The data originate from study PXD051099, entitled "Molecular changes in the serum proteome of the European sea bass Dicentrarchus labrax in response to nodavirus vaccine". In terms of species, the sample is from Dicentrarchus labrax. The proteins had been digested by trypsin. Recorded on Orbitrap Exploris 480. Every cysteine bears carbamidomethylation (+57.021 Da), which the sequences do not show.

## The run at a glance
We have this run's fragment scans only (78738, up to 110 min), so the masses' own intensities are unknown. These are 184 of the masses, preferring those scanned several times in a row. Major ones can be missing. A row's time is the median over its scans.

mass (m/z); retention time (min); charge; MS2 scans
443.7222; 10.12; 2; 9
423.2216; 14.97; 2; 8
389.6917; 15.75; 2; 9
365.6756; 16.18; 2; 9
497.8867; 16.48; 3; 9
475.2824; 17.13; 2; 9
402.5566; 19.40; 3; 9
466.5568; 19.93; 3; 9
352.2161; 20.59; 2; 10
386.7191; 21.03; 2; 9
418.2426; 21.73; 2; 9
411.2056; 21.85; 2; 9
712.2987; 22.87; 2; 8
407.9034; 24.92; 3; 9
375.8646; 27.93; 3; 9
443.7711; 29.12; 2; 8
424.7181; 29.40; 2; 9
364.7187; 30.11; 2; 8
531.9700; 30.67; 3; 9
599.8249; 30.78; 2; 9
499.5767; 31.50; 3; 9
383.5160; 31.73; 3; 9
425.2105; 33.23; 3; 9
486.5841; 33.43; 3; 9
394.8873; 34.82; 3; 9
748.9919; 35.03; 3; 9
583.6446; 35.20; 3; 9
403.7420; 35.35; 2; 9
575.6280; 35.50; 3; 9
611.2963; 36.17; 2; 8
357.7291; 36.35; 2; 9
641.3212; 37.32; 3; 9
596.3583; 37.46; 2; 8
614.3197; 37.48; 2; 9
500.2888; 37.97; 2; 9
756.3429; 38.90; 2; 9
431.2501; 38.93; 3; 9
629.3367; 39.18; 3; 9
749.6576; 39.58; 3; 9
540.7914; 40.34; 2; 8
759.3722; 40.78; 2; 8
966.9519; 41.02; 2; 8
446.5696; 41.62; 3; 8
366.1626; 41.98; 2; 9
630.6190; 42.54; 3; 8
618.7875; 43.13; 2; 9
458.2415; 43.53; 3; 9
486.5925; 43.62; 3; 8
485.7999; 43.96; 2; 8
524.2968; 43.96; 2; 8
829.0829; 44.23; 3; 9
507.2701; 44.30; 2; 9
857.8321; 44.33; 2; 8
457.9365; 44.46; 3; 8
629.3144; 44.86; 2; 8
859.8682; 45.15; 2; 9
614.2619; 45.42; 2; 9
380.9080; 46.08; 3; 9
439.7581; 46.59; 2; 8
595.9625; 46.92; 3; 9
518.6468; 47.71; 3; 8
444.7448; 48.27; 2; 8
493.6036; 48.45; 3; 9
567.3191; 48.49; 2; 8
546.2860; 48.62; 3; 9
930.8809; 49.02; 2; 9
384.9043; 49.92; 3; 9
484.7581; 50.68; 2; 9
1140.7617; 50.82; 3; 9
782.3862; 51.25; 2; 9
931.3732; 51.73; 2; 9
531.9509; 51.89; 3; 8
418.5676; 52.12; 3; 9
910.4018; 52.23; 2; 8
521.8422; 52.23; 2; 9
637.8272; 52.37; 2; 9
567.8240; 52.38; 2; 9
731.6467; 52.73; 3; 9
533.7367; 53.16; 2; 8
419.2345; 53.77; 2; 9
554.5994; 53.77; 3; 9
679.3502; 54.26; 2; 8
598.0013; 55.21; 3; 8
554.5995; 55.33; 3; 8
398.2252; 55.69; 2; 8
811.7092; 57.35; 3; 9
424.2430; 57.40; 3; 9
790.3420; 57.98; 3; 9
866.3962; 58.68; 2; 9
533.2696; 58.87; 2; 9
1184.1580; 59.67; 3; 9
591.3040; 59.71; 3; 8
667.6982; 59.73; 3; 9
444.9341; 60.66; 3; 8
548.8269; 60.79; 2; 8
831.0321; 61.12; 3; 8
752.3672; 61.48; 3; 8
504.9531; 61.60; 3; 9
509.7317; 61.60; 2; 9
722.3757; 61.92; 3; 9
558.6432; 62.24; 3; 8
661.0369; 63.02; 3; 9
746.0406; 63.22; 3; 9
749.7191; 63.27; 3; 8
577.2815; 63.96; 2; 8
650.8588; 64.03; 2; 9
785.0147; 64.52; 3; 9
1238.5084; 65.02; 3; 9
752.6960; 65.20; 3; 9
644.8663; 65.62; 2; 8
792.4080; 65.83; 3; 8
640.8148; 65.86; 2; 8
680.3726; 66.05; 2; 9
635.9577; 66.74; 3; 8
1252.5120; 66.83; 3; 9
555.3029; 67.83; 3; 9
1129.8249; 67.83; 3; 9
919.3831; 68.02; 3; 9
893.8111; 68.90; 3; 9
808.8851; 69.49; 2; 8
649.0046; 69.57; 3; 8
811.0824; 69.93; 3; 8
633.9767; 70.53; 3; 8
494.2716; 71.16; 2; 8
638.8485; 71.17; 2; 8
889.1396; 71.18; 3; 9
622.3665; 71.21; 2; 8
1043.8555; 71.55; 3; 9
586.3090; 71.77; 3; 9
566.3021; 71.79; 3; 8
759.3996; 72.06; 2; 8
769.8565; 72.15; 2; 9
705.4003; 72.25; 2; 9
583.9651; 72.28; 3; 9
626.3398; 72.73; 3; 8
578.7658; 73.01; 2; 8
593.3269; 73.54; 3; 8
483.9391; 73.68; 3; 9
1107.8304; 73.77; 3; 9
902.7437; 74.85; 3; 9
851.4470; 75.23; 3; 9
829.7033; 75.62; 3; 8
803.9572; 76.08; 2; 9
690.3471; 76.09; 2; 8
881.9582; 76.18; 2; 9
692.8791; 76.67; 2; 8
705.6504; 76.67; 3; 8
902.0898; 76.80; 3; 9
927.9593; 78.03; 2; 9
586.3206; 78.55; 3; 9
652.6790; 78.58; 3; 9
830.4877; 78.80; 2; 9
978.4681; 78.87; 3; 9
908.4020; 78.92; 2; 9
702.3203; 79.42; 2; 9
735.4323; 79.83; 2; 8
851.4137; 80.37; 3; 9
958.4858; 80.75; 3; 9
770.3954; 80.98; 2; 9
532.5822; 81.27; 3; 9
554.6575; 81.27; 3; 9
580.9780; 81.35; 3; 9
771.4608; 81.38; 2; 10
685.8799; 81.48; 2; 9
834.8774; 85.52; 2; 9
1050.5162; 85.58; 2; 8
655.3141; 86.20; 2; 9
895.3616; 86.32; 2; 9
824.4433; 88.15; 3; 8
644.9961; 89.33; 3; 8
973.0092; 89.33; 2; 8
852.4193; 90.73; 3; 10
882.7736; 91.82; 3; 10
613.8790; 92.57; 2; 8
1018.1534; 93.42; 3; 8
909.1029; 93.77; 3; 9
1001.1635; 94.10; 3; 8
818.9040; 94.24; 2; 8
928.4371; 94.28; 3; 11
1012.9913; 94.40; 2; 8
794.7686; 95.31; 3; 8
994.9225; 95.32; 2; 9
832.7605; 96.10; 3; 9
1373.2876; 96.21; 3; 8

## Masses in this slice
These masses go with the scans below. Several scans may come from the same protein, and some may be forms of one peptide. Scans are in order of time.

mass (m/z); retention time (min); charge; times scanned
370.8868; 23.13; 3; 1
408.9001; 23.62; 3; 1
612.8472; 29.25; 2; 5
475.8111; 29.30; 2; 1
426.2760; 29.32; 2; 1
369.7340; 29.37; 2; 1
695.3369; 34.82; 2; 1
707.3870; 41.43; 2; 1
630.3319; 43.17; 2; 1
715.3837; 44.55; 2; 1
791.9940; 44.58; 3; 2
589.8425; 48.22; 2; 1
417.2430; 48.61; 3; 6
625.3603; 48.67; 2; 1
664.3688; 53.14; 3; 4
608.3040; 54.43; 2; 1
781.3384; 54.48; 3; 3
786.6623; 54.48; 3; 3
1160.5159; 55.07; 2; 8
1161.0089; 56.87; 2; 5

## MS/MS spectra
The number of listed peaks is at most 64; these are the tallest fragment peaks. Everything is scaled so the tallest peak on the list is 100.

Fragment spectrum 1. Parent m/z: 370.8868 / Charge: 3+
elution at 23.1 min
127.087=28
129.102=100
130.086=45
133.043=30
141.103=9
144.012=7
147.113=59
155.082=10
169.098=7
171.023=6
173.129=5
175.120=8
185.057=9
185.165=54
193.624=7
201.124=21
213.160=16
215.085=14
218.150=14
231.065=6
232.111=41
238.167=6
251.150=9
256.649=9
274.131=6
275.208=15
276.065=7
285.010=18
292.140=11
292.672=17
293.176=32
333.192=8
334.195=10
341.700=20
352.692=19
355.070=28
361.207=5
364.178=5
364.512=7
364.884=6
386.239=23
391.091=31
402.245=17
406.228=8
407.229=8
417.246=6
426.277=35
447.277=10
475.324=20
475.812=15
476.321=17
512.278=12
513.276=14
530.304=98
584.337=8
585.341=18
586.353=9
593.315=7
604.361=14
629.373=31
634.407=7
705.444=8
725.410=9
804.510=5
Sequence: CVIRPVPAAK [very strong]
Source protein: Cystatin fetuin-B-type domain-containing protein (A0A8P4G3X5)
Fragment annotation: 147.113: y1 | 218.150: y2 | 386.239: y4 | 193.624: y4(2+) | 426.277: y8(2+) | 475.812: y9(2+) | 725.410: b6 | 129.102: y1-H2O | 130.086: y1-NH3 | 201.124: y2-NH3 | 133.043: a1 | 232.111: a2 | 364.884: precursor-H2O(3+)

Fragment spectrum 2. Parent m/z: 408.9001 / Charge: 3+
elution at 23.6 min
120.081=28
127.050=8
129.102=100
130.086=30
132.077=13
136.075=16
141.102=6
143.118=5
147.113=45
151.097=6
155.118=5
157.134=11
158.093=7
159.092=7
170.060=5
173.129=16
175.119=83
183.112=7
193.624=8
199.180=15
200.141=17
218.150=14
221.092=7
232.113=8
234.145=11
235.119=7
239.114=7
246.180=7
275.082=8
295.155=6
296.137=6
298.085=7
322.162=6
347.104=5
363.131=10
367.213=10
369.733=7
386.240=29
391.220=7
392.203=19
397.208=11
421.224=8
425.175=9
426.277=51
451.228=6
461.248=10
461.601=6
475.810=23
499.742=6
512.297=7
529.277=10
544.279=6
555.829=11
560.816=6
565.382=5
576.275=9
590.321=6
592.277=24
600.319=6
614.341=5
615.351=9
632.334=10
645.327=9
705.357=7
Relative to scan 1, this peptide measures about 114.04 Da heavier. Recurring here: scan 1's y1, y2, y4, y4(2+), y8(2+) and y9(2+).
Sequence: NCVIRPVPAAK [very strong]
Source protein: Cystatin fetuin-B-type domain-containing protein (A0A8P4G3X5)
Fragment annotation: 147.113: y1 | 218.150: y2 | 386.240: y4 | 193.624: y4(2+) | 369.733: y7(2+) | 426.277: y8(2+) | 475.810: y9(2+) | 555.829: y10(2+) | 275.082: b2 | 129.102: y1-H2O | 130.086: y1-NH3 | 200.141: y2-H2O

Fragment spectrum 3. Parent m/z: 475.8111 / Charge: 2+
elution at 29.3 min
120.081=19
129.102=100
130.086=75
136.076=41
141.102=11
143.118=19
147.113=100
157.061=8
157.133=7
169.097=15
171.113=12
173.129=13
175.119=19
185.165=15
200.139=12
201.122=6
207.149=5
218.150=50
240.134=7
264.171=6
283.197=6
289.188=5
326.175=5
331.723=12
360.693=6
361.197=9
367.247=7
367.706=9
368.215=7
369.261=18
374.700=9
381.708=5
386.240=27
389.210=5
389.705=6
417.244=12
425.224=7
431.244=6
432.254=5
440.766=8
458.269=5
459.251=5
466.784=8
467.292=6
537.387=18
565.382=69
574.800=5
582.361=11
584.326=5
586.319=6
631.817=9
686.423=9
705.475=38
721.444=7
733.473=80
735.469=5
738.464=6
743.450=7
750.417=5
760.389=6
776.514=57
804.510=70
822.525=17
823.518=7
Compared with scan 1, the neutral mass is about 160.03 Da lighter. Shared peaks include that scan's y1, y2 and y4. Moved by the same mass: scan 1's b6 to 565.382 (b5 here).
Sequence: VIRPVPAAK [very strong]
Source protein: Cystatin fetuin-B-type domain-containing protein (A0A8P4G3X5)
Fragment annotation: 147.113: y1 | 218.150: y2 | 289.188: y3 | 386.240: y4 | 582.361: y6 | 738.464: y7 | 369.261: b3 | 565.382: b5 | 283.197: b5(2+) | 331.723: b6(2+) | 733.473: b7 | 804.510: b8 | 129.102: y1-H2O | 130.086: y1-NH3 | 200.139: y2-H2O | 201.122: y2-NH3 | 185.165: a2 | 537.387: a5 | 705.475: a7 | 776.514: a8 | 141.102: int. PA-CO | 169.097: int. PA | 240.134: int. PAA | 367.247: int. IRP

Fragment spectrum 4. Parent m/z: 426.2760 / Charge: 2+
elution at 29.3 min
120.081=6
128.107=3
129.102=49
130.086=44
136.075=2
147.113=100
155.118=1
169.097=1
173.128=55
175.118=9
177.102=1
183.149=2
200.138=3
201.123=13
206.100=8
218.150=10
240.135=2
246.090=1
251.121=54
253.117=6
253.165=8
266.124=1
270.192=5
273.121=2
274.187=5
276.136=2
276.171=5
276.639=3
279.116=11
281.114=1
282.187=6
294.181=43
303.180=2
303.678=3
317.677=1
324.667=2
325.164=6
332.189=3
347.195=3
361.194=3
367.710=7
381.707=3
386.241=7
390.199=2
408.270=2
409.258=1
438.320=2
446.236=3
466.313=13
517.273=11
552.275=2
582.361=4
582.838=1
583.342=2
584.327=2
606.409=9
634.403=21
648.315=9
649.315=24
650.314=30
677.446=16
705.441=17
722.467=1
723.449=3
Against scan 3, the neutral mass is about 99.07 Da lighter. Shared peaks include that scan's y1, y2, y4 and y6. Shifted by that mass, divided by the ion's charge: scan 3's b3 to 270.192 (b2 here), b5 to 466.313 (b4 here), b6(2+) to 282.187 (b5(2+) here), b7 to 634.403 (b6 here), b8 to 705.441 (b7 here).
Sequence: IRPVPAAK [very strong]
Source protein: Cystatin fetuin-B-type domain-containing protein (A0A8P4G3X5)
Fragment annotation: 147.113: y1 | 218.150: y2 | 386.241: y4 | 582.361: y6 | 270.192: b2 | 466.313: b4 | 282.187: b5(2+) | 634.403: b6 | 705.441: b7 | 129.102: y1-H2O | 130.086: y1-NH3 | 200.138: y2-H2O | 201.123: y2-NH3 | 253.165: b2-NH3 | 438.320: a4 | 606.409: a6 | 677.446: a7 | 240.135: int. PAA | 294.181: int. PVP

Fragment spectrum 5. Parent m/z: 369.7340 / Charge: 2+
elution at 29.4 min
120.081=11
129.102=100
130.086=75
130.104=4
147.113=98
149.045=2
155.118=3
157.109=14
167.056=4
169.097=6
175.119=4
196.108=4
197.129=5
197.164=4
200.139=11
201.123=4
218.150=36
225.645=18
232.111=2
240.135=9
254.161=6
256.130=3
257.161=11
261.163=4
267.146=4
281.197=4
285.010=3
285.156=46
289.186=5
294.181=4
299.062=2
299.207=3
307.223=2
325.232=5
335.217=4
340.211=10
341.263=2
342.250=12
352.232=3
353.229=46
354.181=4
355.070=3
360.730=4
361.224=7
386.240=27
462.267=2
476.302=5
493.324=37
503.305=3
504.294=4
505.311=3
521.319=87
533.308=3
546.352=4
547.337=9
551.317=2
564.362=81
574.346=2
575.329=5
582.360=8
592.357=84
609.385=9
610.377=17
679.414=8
Compared with scan 4, this peptide measures about 113.08 Da lighter. Recurring here: scan 4's y1, y2, y4 and y6. Shifted by that mass, divided by the ion's charge: that scan's b4 to 353.229 (b3 here), b5(2+) to 225.645 (b4(2+) here), b6 to 521.319 (b5 here), b7 to 592.357 (b6 here).
Sequence: RPVPAAK [very strong]
Source protein: Cystatin fetuin-B-type domain-containing protein (A0A8P4G3X5)
Fragment annotation: 147.113: y1 | 218.150: y2 | 289.186: y3 | 386.240: y4 | 582.360: y6 | 254.161: b2 | 353.229: b3 | 225.645: b4(2+) | 521.319: b5 | 261.163: b5(2+) | 592.357: b6 | 129.102: y1-H2O | 130.086: y1-NH3 | 200.139: y2-H2O | 201.123: y2-NH3 | 335.217: b3-H2O | 503.305: b5-H2O | 504.294: b5-NH3 | 574.346: b6-H2O | 575.329: b6-NH3 | 325.232: a3 | 493.324: a5 | 564.362: a6 | 360.730: precursor-H2O(2+) | 361.224: precursor-NH3(2+) | 169.097: int. PA | 197.129: int. PV | 240.135: int. PAA | 294.181: int. PVP | 130.104: y1-H2O M+1

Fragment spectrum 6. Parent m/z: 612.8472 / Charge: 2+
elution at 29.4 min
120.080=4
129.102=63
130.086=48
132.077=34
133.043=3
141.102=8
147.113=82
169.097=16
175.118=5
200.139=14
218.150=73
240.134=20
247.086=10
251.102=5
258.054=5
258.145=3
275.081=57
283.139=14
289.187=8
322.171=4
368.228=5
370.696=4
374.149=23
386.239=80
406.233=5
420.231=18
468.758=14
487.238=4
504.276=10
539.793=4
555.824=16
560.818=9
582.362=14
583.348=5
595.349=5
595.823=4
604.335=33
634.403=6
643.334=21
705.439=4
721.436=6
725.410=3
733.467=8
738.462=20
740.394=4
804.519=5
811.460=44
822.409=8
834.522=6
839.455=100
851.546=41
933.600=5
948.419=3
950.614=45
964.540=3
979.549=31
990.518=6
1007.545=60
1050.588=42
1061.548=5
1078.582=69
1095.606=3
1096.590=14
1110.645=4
Same neutral mass as scan 2, in a different charge state, but 6 min later. The peaks in common include scan 2's b2, y1, y2, y4 and y10(2+).
Sequence: NCVIRPVPAAK [very strong]
Source protein: Cystatin fetuin-B-type domain-containing protein (A0A8P4G3X5)
Fragment annotation: 147.113: y1 | 218.150: y2 | 289.187: y3 | 386.239: y4 | 582.362: y6 | 738.462: y7 | 851.546: y8 | 950.614: y9 | 1110.645: y10 | 555.824: y10(2+) | 275.081: b2 | 374.149: b3 | 487.238: b4 | 643.334: b5 | 322.171: b5(2+) | 740.394: b6 | 370.696: b6(2+) | 839.455: b7 | 420.231: b7(2+) | 468.758: b8(2+) | 1007.545: b9 | 504.276: b9(2+) | 1078.582: b10 | 539.793: b10(2+) | 129.102: y1-H2O | 130.086: y1-NH3 | 200.139: y2-H2O | 368.228: y4-H2O | 721.436: y7-NH3 | 834.522: y8-NH3 | 258.054: b2-NH3 | 990.518: b9-NH3 | 1061.548: b10-NH3 | 247.086: a2 | 811.460: a7 | 979.549: a9 | 1050.588: a10 | 604.335: precursor-NH3(2+) | 141.102: int. PA-CO | 169.097: int. PA | 240.134: int. PAA | 133.043: immonium C(cam)

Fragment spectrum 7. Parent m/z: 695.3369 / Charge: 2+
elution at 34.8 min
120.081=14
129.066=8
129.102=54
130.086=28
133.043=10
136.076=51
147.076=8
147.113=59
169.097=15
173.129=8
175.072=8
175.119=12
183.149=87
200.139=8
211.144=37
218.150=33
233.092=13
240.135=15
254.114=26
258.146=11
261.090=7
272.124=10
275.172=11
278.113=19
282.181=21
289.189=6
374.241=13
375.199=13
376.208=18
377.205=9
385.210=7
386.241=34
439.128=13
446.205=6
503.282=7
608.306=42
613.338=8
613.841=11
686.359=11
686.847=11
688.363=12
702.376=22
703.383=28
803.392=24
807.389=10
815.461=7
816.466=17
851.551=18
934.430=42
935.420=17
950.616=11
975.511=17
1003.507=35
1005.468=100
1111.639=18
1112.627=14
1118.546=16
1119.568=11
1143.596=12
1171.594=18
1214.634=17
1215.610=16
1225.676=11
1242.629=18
Sequence: SSPIAMDNAEVQK [very strong]
Source protein: Cystatin fetuin-B-type domain-containing protein (A0A8P4G3X5)
Fragment annotation: 147.113: y1 | 275.172: y2 | 374.241: y3 | 503.282: y4 | 688.363: y6 | 803.392: y7 | 934.430: y8 | 1005.468: y9 | 1118.546: y10 | 1215.610: y11 | 608.306: y11(2+) | 175.072: b2 | 272.124: b3 | 385.210: b4 | 129.102: y1-H2O | 130.086: y1-NH3 | 258.146: y2-NH3 | 254.114: b3-H2O | 147.076: a2 | 282.181: int. PIA

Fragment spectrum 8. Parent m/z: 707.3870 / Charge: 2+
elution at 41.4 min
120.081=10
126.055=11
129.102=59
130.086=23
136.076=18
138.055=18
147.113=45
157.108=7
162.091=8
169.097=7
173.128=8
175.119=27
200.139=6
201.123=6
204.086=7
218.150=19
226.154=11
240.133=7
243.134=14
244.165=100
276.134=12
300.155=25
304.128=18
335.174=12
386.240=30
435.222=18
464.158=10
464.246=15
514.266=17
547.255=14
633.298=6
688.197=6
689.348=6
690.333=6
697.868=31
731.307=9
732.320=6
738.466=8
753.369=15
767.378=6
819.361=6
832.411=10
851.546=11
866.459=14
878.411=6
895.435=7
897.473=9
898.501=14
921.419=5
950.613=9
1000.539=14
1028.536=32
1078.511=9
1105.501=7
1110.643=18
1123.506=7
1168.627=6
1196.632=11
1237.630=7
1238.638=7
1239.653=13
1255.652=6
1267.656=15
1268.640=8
Compared with scan 6, this peptide measures about 189.08 Da heavier. Recurring here: scan 6's y1, y2, y4, y7, y8, y9 and y10. Shifted by that mass: scan 6's b2 to 464.158 (b3 here), b5 to 832.411 (b6 here), b7 to 1028.536 (b8 here), b9 to 1196.632 (b10 here), b10 to 1267.656 (b11 here).
Sequence: [Delta:H(2)C(2)]-YNCVIRPVPAAK [strong]
Source protein: Cystatin fetuin-B-type domain-containing protein (A0A8P4G3X5)
Fragment annotation: 147.113: y1 | 218.150: y2 | 386.240: y4 | 738.466: y7 | 851.546: y8 | 950.613: y9 | 1110.643: y10 | 304.128: b2 | 464.158: b3 | 832.411: b6 | 1028.536: b8 | 1196.632: b10 | 1267.656: b11 | 129.102: y1-H2O | 130.086: y1-NH3 | 200.139: y2-H2O | 201.123: y2-NH3 | 162.091: a1 | 276.134: a2 | 1000.539: a8 | 1168.627: a10 | 240.133: int. PAA | 136.076: immonium Y

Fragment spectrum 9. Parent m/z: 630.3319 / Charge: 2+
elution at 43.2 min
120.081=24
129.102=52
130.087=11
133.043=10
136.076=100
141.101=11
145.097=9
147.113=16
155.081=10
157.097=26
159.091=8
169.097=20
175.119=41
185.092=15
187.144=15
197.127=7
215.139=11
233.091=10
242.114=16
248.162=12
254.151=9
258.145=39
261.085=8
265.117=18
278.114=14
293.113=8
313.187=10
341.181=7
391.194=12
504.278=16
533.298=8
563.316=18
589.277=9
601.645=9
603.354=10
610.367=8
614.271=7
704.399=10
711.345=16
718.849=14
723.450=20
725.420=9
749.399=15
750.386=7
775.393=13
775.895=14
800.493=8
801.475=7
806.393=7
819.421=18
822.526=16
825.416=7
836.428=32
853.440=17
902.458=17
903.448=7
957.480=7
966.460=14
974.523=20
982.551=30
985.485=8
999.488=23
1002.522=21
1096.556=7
Sequence: YNCVIRPVPAA [very strong]
Source protein: Cystatin fetuin-B-type domain-containing protein (A0A8P4G3X5)
Fragment annotation: 258.145: y3 | 610.367: y6 | 723.450: y7 | 822.526: y8 | 982.551: y9 | 278.114: b2 | 806.393: b6 | 903.448: b7 | 1002.522: b8 | 261.085: b2-NH3 | 985.485: b8-NH3 | 974.523: a8 | 133.043: immonium C(cam) | 136.076: immonium Y

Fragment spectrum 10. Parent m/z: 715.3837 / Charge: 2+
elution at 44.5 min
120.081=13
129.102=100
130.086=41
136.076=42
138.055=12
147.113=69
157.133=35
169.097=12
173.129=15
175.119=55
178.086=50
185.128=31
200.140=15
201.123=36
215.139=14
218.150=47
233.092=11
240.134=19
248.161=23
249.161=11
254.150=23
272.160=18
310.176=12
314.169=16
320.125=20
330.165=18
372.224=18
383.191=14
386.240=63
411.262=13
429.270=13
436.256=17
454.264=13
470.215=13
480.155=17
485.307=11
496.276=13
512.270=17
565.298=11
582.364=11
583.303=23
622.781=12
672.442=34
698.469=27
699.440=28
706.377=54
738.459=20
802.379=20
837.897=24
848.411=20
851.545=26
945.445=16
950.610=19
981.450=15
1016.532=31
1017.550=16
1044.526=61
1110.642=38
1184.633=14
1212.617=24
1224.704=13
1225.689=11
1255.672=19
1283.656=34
Relative to scan 8, the neutral mass is about 15.99 Da heavier. Shared peaks include scan 8's y1, y2, y4, y7, y8, y9 and y10. Shifted by that mass: that scan's b2 to 320.125, b3 to 480.155, b6 to 848.411, b8 to 1044.526, b10 to 1212.617.
Sequence: [Acetyl]-YNCVIRPVPAAK [strong]
Source protein: Cystatin fetuin-B-type domain-containing protein (A0A8P4G3X5)
Fragment annotation: 147.113: y1 | 218.150: y2 | 386.240: y4 | 485.307: y5 | 582.364: y6 | 738.459: y7 | 851.545: y8 | 950.610: y9 | 1110.642: y10 | 1224.704: y11 | 320.125: b2 | 480.155: b3 | 848.411: b6 | 1044.526: b8 | 1212.617: b10 | 1283.656: b11 | 129.102: y1-H2O | 130.086: y1-NH3 | 200.140: y2-H2O | 201.123: y2-NH3 | 272.160: y3-NH3 | 178.086: a1 | 1016.532: a8 | 706.377: precursor-H2O(2+) | 169.097: int. PA | 240.134: int. PAA | 436.256: int. PVPAA | 136.076: immonium Y

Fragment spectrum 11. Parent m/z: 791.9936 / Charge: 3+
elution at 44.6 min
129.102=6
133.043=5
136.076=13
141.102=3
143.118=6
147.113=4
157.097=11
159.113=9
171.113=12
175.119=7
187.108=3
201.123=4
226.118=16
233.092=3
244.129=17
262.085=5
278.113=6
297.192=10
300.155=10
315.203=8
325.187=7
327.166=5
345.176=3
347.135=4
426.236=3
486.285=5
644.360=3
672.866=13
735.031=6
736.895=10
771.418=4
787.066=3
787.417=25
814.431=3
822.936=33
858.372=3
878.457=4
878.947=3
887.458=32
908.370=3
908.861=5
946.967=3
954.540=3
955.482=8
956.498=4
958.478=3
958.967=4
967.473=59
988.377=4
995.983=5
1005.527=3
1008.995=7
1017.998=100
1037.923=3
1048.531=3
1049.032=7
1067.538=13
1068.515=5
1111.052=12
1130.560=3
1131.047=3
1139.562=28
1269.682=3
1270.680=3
Sequence: not identified

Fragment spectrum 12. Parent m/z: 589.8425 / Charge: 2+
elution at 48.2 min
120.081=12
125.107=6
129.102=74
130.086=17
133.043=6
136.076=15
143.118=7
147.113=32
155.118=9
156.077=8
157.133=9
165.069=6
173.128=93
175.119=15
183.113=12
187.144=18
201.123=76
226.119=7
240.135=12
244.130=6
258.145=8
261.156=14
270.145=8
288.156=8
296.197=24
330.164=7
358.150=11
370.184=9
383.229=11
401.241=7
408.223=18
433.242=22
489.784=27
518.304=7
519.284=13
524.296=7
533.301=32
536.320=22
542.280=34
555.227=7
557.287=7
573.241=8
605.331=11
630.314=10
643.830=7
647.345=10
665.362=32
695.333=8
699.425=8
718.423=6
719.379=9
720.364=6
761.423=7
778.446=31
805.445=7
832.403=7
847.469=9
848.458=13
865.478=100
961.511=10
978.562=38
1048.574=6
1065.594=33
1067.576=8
Sequence: LSLSLEKFNK [very strong]
Source protein: Cystatin fetuin-B-type domain-containing protein (A0A8P4G3X5)
Fragment annotation: 147.113: y1 | 261.156: y2 | 408.223: y3 | 536.320: y4 | 665.362: y5 | 778.446: y6 | 865.478: y7 | 433.242: y7(2+) | 978.562: y8 | 489.784: y8(2+) | 1065.594: y9 | 533.301: y9(2+) | 201.123: b2 | 401.241: b4 | 129.102: y1-H2O | 130.086: y1-NH3 | 244.130: y2-NH3 | 518.304: y4-H2O | 647.345: y5-H2O | 761.423: y6-NH3 | 847.469: y7-H2O | 848.458: y7-NH3 | 1048.574: y9-NH3 | 524.296: y9-H2O(2+) | 183.113: b2-H2O | 296.197: b3-H2O | 383.229: b4-H2O | 173.128: a2 | 240.135: int. EK-H2O | 258.145: int. EK | 270.145: int. SLS-H2O | 288.156: int. SLS | 330.164: int. SLE | 120.081: immonium F

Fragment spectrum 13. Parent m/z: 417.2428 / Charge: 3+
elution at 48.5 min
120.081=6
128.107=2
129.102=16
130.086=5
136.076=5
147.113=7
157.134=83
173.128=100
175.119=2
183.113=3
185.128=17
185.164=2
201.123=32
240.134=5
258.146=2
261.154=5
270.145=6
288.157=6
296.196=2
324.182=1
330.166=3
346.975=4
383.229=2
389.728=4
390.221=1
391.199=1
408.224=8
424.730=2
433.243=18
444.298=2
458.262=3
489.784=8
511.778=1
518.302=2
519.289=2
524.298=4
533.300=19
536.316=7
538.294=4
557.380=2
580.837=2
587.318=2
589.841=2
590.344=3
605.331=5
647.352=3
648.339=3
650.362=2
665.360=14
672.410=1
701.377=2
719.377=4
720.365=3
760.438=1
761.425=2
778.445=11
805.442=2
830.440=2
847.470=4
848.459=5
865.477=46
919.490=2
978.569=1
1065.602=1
Against scan 12, the neutral mass is about 71.04 Da heavier. The peaks in common include scan 12's y5, y6, y7, y7(2+), y8, y8(2+), y9 and y9(2+).
Sequence: ALSLSLEKFNK [very strong]
Source protein: Cystatin fetuin-B-type domain-containing protein (A0A8P4G3X5)
Fragment annotation: 147.113: y1 | 261.154: y2 | 408.224: y3 | 536.316: y4 | 665.360: y5 | 778.445: y6 | 389.728: y6(2+) | 865.477: y7 | 433.243: y7(2+) | 978.569: y8 | 489.784: y8(2+) | 1065.602: y9 | 533.300: y9(2+) | 589.841: y10(2+) | 185.128: b2 | 129.102: y1-H2O | 130.086: y1-NH3 | 391.199: y3-NH3 | 519.289: y4-NH3 | 647.352: y5-H2O | 648.339: y5-NH3 | 324.182: y5-H2O(2+) | 760.438: y6-H2O | 761.425: y6-NH3 | 847.470: y7-H2O | 848.459: y7-NH3 | 424.730: y7-NH3(2+) | 524.298: y9-H2O(2+) | 580.837: y10-H2O(2+) | 157.134: a2 | 173.128: int. LS-CO | 183.113: int. LS-H2O | 201.123: int. LS | 240.134: int. EK-H2O | 258.146: int. EK | 270.145: int. SLS-H2O | 288.157: int. SLS | 330.166: int. SLE | 458.262: int. SLEK | 120.081: immonium F | 590.344: y10(2+) M+1

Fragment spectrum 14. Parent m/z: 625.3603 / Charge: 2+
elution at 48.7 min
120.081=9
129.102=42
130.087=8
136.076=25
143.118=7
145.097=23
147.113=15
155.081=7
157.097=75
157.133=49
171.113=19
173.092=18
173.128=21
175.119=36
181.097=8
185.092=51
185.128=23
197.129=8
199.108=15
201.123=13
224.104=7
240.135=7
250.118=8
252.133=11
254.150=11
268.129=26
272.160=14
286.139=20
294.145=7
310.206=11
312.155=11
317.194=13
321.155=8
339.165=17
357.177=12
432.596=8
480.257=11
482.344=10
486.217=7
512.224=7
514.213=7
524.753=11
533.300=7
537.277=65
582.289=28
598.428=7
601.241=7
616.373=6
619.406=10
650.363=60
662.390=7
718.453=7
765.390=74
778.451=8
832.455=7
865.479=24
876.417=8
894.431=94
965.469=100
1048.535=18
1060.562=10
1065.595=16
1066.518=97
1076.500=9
The same neutral mass as scan 13, at another charge and at about the same time. Shared peaks include that scan's b2, y1, y6, y7, y9 and y9(2+).
Sequence: ALSLSLEKFNK [strong]
Source protein: Cystatin fetuin-B-type domain-containing protein (A0A8P4G3X5)
Fragment annotation: 147.113: y1 | 778.451: y6 | 865.479: y7 | 1065.595: y9 | 533.300: y9(2+) | 185.128: b2 | 272.160: b3 | 129.102: y1-H2O | 130.087: y1-NH3 | 254.150: b3-H2O | 157.133: a2 | 120.081: immonium F

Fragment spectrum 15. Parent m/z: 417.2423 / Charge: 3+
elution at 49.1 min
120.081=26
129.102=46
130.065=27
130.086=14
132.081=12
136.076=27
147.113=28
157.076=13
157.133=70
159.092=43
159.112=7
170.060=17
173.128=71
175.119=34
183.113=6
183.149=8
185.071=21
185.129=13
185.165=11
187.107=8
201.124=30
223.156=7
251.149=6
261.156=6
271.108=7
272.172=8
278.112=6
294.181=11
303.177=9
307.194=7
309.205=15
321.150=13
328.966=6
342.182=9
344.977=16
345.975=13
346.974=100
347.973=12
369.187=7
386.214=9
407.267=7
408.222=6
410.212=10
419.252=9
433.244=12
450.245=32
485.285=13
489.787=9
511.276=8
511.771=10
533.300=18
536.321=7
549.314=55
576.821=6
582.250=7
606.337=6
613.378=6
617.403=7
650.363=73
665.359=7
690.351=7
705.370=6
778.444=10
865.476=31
Same neutral mass as scan 14, at another charge and at about the same time. Recurring here: scan 14's b2, y1, y6, y7 and y9(2+).
Sequence: ALSLSLEKFNK [very strong]
Source protein: Cystatin fetuin-B-type domain-containing protein (A0A8P4G3X5)
Fragment annotation: 147.113: y1 | 261.156: y2 | 408.222: y3 | 536.321: y4 | 665.359: y5 | 778.444: y6 | 865.476: y7 | 433.244: y7(2+) | 489.787: y8(2+) | 533.300: y9(2+) | 185.129: b2 | 129.102: y1-H2O | 130.086: y1-NH3 | 157.133: a2 | 120.081: immonium F

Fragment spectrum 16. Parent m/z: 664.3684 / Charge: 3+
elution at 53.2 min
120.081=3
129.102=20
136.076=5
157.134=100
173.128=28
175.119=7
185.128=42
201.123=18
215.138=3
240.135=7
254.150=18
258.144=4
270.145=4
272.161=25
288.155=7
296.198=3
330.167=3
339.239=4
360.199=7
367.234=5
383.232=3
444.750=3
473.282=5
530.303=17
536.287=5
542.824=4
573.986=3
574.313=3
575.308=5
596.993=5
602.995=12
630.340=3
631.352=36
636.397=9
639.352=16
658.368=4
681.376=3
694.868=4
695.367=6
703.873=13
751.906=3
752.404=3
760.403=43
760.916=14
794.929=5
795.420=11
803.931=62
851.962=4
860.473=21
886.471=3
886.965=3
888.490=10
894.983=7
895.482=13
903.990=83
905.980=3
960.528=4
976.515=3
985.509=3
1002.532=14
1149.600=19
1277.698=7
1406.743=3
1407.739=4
Relative to scan 13, this peptide measures about 741.38 Da heavier. The peaks in common include scan 13's b2. Moved by the same mass: that scan's y1 to 888.490 (y8 here), y2 to 1002.532 (y9 here), y3 to 1149.600 (y10 here), y4 to 1277.698 (y11 here), y5 to 1406.743 (y12 here).
Sequence: ALSLSLEKFNKETGLANR [very strong]
Source protein: Cystatin fetuin-B-type domain-containing protein (A0A8P4G3X5)
Fragment annotation: 175.119: y1 | 360.199: y3 | 473.282: y4 | 530.303: y5 | 631.352: y6 | 888.490: y8 | 444.750: y8(2+) | 1002.532: y9 | 1149.600: y10 | 575.308: y10(2+) | 1277.698: y11 | 639.352: y11(2+) | 1406.743: y12 | 703.873: y12(2+) | 803.931: y14(2+) | 860.473: y15(2+) | 573.986: y15(3+) | 903.990: y16(2+) | 602.995: y16(3+) | 960.528: y17(2+) | 185.128: b2 | 272.161: b3 | 985.509: y9-NH3 | 630.340: y11-H2O(2+) | 694.868: y12-H2O(2+) | 751.906: y13-NH3(2+) | 794.929: y14-H2O(2+) | 795.420: y14-NH3(2+) | 894.983: y16-H2O(2+) | 895.482: y16-NH3(2+) | 254.150: b3-H2O | 367.234: b4-H2O | 157.134: a2 | 658.368: precursor-H2O(3+) | 173.128: int. LS-CO | 201.123: int. LS | 240.135: int. EK-H2O | 258.144: int. EK | 270.145: int. SLS-H2O | 288.155: int. SLS | 330.167: int. SLE | 120.081: immonium F | 695.367: y12-H2O(2+) M+1 | 752.404: y13-NH3(2+) M+1 | 1407.739: y12 M+1

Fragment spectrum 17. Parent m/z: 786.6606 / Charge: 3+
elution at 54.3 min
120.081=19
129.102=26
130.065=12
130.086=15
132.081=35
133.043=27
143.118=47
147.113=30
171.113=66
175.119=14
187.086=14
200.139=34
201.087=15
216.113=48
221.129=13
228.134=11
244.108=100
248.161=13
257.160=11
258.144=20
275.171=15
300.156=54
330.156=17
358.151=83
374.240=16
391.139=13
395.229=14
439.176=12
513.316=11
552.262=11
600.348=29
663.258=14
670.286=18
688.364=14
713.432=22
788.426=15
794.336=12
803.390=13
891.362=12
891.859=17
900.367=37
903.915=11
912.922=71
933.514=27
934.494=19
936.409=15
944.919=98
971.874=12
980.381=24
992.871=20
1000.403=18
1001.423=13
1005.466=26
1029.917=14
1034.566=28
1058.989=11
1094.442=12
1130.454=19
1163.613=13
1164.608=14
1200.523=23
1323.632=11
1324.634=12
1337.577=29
Relative to scan 7, this peptide measures about 968.30 Da heavier. The peaks in common include scan 7's y1, y2, y3, y6, y7 and y9.
Sequence: VAEVCPDCSSPIAMDNAEVQK + a calcium ion in place of two protons (+37.947 Da) (site open) [strong]
Source protein: Cystatin fetuin-B-type domain-containing protein (A0A8P4G3X5)
Fragment annotation: 147.113: y1 | 275.171: y2 | 374.240: y3 | 688.364: y6 | 803.390: y7 | 1005.466: y9 | 900.367: y16(2+) | 980.381: y17(2+) | 1029.917: y18(2+) | 1094.442: y19(2+) | 171.113: b2 | 300.156: b3 | 129.102: y1-H2O | 130.086: y1-NH3 | 257.160: y2-H2O | 258.144: y2-NH3 | 891.362: y16-H2O(2+) | 891.859: y16-NH3(2+) | 971.874: y17-NH3(2+) | 143.118: a2 | 133.043: immonium C(cam)

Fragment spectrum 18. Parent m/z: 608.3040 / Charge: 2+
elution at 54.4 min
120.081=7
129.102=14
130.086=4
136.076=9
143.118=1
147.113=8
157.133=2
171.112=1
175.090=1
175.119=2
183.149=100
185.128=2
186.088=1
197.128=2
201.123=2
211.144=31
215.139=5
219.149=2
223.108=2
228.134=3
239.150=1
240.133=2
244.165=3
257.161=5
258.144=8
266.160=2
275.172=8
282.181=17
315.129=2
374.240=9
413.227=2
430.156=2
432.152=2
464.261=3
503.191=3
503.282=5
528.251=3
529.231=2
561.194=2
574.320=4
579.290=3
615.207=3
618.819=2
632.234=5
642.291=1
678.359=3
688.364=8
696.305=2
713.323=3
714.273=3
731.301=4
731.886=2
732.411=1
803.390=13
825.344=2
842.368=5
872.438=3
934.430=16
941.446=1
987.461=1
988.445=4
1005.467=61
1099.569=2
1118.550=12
Compared with scan 7, the neutral mass is about 174.07 Da lighter. Shared peaks include scan 7's y2, y3, y4, y6, y7, y8, y9 and y10. Moved by the same mass: scan 7's b4 to 211.144 (b2 here).
Sequence: PIAMDNAEVQK [very strong]
Source protein: Cystatin fetuin-B-type domain-containing protein (A0A8P4G3X5)
Fragment annotation: 147.113: y1 | 275.172: y2 | 374.240: y3 | 503.282: y4 | 574.320: y5 | 688.364: y6 | 803.390: y7 | 934.430: y8 | 1005.467: y9 | 1118.550: y10 | 211.144: b2 | 282.181: b3 | 528.251: b5 | 642.291: b6 | 713.323: b7 | 842.368: b8 | 941.446: b9 | 129.102: y1-H2O | 130.086: y1-NH3 | 257.161: y2-H2O | 258.144: y2-NH3 | 987.461: y9-H2O | 988.445: y9-NH3 | 696.305: b7-NH3 | 825.344: b8-NH3 | 183.149: a2 | 157.133: int. IA-CO | 185.128: int. IA | 186.088: int. NA | 228.134: int. VQ | 315.129: int. NAE | 430.156: int. DNAE | 432.152: int. AMDN

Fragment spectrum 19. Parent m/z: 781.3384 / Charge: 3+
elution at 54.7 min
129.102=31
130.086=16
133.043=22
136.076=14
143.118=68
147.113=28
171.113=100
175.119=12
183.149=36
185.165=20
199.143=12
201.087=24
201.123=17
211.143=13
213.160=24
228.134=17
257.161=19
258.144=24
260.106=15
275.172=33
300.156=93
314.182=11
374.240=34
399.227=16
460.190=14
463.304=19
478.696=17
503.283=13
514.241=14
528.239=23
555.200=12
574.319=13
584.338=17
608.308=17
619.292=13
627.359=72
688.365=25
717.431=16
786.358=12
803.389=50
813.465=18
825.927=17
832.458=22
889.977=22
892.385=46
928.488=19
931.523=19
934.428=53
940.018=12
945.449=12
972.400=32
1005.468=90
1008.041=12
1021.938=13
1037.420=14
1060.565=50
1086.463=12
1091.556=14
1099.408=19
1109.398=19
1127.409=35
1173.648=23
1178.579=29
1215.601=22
Compared with scan 17, this peptide measures about 15.97 Da lighter. The peaks in common include that scan's b2, b3, y1, y2, y3, y6, y7 and y9. Shifted by that mass, divided by the ion's charge: that scan's y16(2+) to 892.385, y17(2+) to 972.400, y18(2+) to 1021.938, y19(2+) to 1086.463.
Sequence: VAEVCPDCSSPIAMDNAEVQK + a sodium ion in place of a proton (+21.982 Da) (site open) [strong]
Source protein: Cystatin fetuin-B-type domain-containing protein (A0A8P4G3X5)
Fragment annotation: 147.113: y1 | 275.172: y2 | 374.240: y3 | 503.283: y4 | 574.319: y5 | 688.365: y6 | 803.389: y7 | 934.428: y8 | 1005.468: y9 | 1215.601: y11 | 608.308: y11(2+) | 892.385: y16(2+) | 972.400: y17(2+) | 1021.938: y18(2+) | 1086.463: y19(2+) | 171.113: b2 | 300.156: b3 | 399.227: b4 | 1127.409: b10 | 129.102: y1-H2O | 130.086: y1-NH3 | 257.161: y2-H2O | 258.144: y2-NH3 | 786.358: y7-NH3 | 1109.398: b10-H2O | 143.118: a2 | 183.149: int. PI-CO | 201.087: int. AE | 211.143: int. PI | 228.134: int. VQ | 260.106: int. VC | 133.043: immonium C(cam)

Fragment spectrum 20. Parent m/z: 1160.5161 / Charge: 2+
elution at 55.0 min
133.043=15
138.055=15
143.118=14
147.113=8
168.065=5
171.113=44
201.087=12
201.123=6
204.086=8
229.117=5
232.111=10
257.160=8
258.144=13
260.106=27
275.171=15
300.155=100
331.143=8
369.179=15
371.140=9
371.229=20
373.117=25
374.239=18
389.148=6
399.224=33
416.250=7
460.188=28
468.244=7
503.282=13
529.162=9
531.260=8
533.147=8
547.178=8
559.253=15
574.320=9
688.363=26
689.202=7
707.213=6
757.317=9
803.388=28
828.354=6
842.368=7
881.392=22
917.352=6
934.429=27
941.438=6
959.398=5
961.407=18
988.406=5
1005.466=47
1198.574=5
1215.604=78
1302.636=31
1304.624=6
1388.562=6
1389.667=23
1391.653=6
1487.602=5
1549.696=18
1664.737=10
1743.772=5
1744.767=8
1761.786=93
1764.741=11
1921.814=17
Compared with scan 19, this peptide measures about 21.98 Da lighter. The peaks in common include scan 19's y3, y4, y5, y6, y7, y8, y9 and y11. Moved by the same mass, divided by the ion's charge: that scan's y16(2+) to 881.392, y17(2+) to 961.407.
Sequence: VAEVCPDCSSPIAMDNAEVQK [very strong]
Source protein: Cystatin fetuin-B-type domain-containing protein (A0A8P4G3X5)
Fragment annotation: 147.113: y1 | 275.171: y2 | 374.239: y3 | 503.282: y4 | 574.320: y5 | 688.363: y6 | 803.388: y7 | 934.429: y8 | 1005.466: y9 | 1215.604: y11 | 1302.636: y12 | 1389.667: y13 | 1549.696: y14 | 1664.737: y15 | 1761.786: y16 | 881.392: y16(2+) | 1921.814: y17 | 961.407: y17(2+) | 171.113: b2 | 300.155: b3 | 399.224: b4 | 559.253: b5 | 257.160: y2-H2O | 258.144: y2-NH3 | 1198.574: y11-NH3 | 1743.772: y16-H2O | 143.118: a2 | 371.229: a4 | 531.260: a5 | 201.087: int. AE | 201.123: int. EV-CO | 229.117: int. EV | 232.111: int. VC-CO | 260.106: int. VC | 371.140: int. EVC-H2O | 373.117: int. CPD | 389.148: int. EVC | 460.188: int. AEVC | 533.147: int. CPDC | 547.178: int. PDCSS | 133.043: immonium C(cam) | 1744.767: y16-H2O M+1

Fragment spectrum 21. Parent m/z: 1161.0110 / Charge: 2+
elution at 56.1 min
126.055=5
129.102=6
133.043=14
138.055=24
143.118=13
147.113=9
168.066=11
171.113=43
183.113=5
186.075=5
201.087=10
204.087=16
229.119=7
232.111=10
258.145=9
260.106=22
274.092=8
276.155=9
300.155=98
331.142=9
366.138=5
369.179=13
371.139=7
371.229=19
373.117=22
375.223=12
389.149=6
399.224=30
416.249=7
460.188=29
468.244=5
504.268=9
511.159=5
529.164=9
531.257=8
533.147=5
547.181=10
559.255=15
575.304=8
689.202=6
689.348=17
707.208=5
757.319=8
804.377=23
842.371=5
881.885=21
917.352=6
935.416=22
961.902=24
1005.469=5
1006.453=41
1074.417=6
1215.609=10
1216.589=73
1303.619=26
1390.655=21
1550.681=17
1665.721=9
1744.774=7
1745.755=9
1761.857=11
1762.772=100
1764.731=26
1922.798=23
Compared with scan 20, this peptide measures about 0.99 Da heavier. Recurring here: scan 20's b2, b3, b4, b5 and y1. Moved by the same mass: scan 20's y2 to 276.155, y3 to 375.223, y4 to 504.268, y5 to 575.304, y6 to 689.348.
Sequence: VAEVCPDCSSPIAMDNAEVQ[Deamidated]K [very strong]
Source protein: Cystatin fetuin-B-type domain-containing protein (A0A8P4G3X5)
Fragment annotation: 147.113: y1 | 276.155: y2 | 375.223: y3 | 504.268: y4 | 575.304: y5 | 689.348: y6 | 804.377: y7 | 935.416: y8 | 1006.453: y9 | 1216.589: y11 | 1303.619: y12 | 1390.655: y13 | 1550.681: y14 | 1665.721: y15 | 1762.772: y16 | 881.885: y16(2+) | 1922.798: y17 | 961.902: y17(2+) | 171.113: b2 | 300.155: b3 | 399.224: b4 | 559.255: b5 | 129.102: y1-H2O | 258.145: y2-H2O | 143.118: a2 | 371.229: a4 | 531.257: a5 | 201.087: int. AE | 229.119: int. EV | 232.111: int. VC-CO | 260.106: int. VC | 371.139: int. EVC-H2O | 373.117: int. CPD | 389.149: int. EVC | 460.188: int. AEVC | 533.147: int. CPDC | 547.181: int. PDCSS | 133.043: immonium C(cam)

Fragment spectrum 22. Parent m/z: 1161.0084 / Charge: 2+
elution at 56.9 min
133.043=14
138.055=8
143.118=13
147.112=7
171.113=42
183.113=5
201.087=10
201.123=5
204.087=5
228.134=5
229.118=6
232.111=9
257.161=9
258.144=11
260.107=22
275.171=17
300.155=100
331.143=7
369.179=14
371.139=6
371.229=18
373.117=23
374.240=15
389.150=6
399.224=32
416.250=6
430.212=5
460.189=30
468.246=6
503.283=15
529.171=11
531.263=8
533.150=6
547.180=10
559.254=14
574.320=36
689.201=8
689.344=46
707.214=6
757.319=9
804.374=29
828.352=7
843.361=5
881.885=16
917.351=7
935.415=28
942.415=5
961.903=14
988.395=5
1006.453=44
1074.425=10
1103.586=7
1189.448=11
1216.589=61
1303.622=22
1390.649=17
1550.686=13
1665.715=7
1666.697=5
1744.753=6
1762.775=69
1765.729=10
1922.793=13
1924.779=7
The same precursor as scan 21. A modification may sit on another residue here, which would move the fragments between the two sites. Recurring here: scan 21's y12, y13, y14, y15, y16, y16(2+), y17 and y17(2+).
Sequence: VAEVCPDCSSPIAMDN[Deamidated]AEVQK [very strong]
Source protein: Cystatin fetuin-B-type domain-containing protein (A0A8P4G3X5)
Fragment annotation: 147.112: y1 | 275.171: y2 | 374.240: y3 | 503.283: y4 | 574.320: y5 | 689.344: y6 | 804.374: y7 | 935.415: y8 | 1006.453: y9 | 1216.589: y11 | 1303.622: y12 | 1390.649: y13 | 1550.686: y14 | 1665.715: y15 | 1762.775: y16 | 881.885: y16(2+) | 1922.793: y17 | 961.903: y17(2+) | 171.113: b2 | 300.155: b3 | 399.224: b4 | 559.254: b5 | 257.161: y2-H2O | 258.144: y2-NH3 | 1744.753: y16-H2O | 143.118: a2 | 371.229: a4 | 531.263: a5 | 201.087: int. AE | 201.123: int. EV-CO | 228.134: int. VQ | 229.118: int. EV | 232.111: int. VC-CO | 260.107: int. VC | 371.139: int. EVC-H2O | 373.117: int. CPD | 389.150: int. EVC | 460.189: int. AEVC | 533.150: int. CPDC | 547.180: int. PDCSS | 133.043: immonium C(cam)

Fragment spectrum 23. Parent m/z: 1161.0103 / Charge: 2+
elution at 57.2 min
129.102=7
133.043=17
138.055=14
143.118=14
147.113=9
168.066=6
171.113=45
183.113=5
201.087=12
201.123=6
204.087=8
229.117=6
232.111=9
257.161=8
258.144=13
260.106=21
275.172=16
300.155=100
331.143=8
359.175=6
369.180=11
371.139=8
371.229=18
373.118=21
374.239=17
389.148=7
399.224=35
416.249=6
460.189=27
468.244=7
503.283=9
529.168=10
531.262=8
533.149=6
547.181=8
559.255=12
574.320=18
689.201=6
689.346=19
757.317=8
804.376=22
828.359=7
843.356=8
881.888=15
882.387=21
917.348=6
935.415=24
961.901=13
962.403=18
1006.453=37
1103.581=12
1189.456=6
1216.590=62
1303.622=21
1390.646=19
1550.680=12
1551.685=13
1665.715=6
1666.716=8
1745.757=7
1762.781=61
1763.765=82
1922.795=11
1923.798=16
The same precursor as scan 21. A modification may sit on another residue here, which would move the fragments between the two sites. Recurring here: scan 21's y11, y12, y13, y14, y15, y16(2+), y17 and y17(2+).
Sequence: VAEVCPDCSSPIAMDN[Deamidated]AEVQK [very strong]
Source protein: Cystatin fetuin-B-type domain-containing protein (A0A8P4G3X5)
Fragment annotation: 147.113: y1 | 275.172: y2 | 374.239: y3 | 503.283: y4 | 574.320: y5 | 689.346: y6 | 804.376: y7 | 935.415: y8 | 1006.453: y9 | 1216.590: y11 | 1303.622: y12 | 1390.646: y13 | 1550.680: y14 | 1665.715: y15 | 881.888: y16(2+) | 1922.795: y17 | 961.901: y17(2+) | 171.113: b2 | 300.155: b3 | 399.224: b4 | 559.255: b5 | 129.102: y1-H2O | 257.161: y2-H2O | 258.144: y2-NH3 | 143.118: a2 | 371.229: a4 | 531.262: a5 | 201.087: int. AE | 201.123: int. EV-CO | 229.117: int. EV | 232.111: int. VC-CO | 260.106: int. VC | 371.139: int. EVC-H2O | 373.118: int. CPD | 389.148: int. EVC | 460.189: int. AEVC | 533.149: int. CPDC | 547.181: int. PDCSS | 133.043: immonium C(cam) | 882.387: y16(2+) M+1 | 962.403: y17(2+) M+1 | 1551.685: y14 M+1 | 1666.716: y15 M+1 | 1923.798: y17 M+1

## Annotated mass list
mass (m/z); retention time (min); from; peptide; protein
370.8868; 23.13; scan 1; CVIRPVPAAK; Cystatin fetuin-B-type domain-containing protein (A0A8P4G3X5)
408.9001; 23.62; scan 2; NCVIRPVPAAK; Cystatin fetuin-B-type domain-containing protein (A0A8P4G3X5)
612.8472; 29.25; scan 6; NCVIRPVPAAK; Cystatin fetuin-B-type domain-containing protein (A0A8P4G3X5)
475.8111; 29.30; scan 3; VIRPVPAAK; Cystatin fetuin-B-type domain-containing protein (A0A8P4G3X5)
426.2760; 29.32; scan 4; IRPVPAAK; Cystatin fetuin-B-type domain-containing protein (A0A8P4G3X5)
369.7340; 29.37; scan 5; RPVPAAK; Cystatin fetuin-B-type domain-containing protein (A0A8P4G3X5)
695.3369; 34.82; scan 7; SSPIAMDNAEVQK; Cystatin fetuin-B-type domain-containing protein (A0A8P4G3X5)
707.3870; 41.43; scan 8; [Delta:H(2)C(2)]-YNCVIRPVPAAK; Cystatin fetuin-B-type domain-containing protein (A0A8P4G3X5)
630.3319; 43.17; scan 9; YNCVIRPVPAA; Cystatin fetuin-B-type domain-containing protein (A0A8P4G3X5)
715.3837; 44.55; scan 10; [Acetyl]-YNCVIRPVPAAK; Cystatin fetuin-B-type domain-containing protein (A0A8P4G3X5)
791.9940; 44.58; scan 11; not assigned; -
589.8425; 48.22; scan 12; LSLSLEKFNK; Cystatin fetuin-B-type domain-containing protein (A0A8P4G3X5)
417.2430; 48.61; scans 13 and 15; ALSLSLEKFNK; Cystatin fetuin-B-type domain-containing protein (A0A8P4G3X5)
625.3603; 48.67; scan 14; ALSLSLEKFNK; Cystatin fetuin-B-type domain-containing protein (A0A8P4G3X5)
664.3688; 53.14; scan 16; ALSLSLEKFNKETGLANR; Cystatin fetuin-B-type domain-containing protein (A0A8P4G3X5)
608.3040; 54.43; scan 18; PIAMDNAEVQK; Cystatin fetuin-B-type domain-containing protein (A0A8P4G3X5)
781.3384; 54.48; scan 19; VAEVCPDCSSPIAMDNAEVQK, carrying a sodium ion in place of a proton (+21.982 Da) at an undetermined site; Cystatin fetuin-B-type domain-containing protein (A0A8P4G3X5)
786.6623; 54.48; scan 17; VAEVCPDCSSPIAMDNAEVQK, carrying a calcium ion in place of two protons (+37.947 Da) at an undetermined site; Cystatin fetuin-B-type domain-containing protein (A0A8P4G3X5)
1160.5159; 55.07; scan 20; VAEVCPDCSSPIAMDNAEVQK; Cystatin fetuin-B-type domain-containing protein (A0A8P4G3X5)
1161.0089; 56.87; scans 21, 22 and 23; VAEVCPDCSSPIAMDNAEVQ[Deamidated]K; Cystatin fetuin-B-type domain-containing protein (A0A8P4G3X5)

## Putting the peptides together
- Scans 1, 2, 3, 4, 5, 6, 7, 8, 9, 10, 12, 13, 14, 15, 16, 17, 18, 19, 20, 21, 22 and 23: 13 peptides of Cystatin fetuin-B-type domain-containing protein (A0A8P4G3X5). These scans cover residues 133-183 of its 508 residues.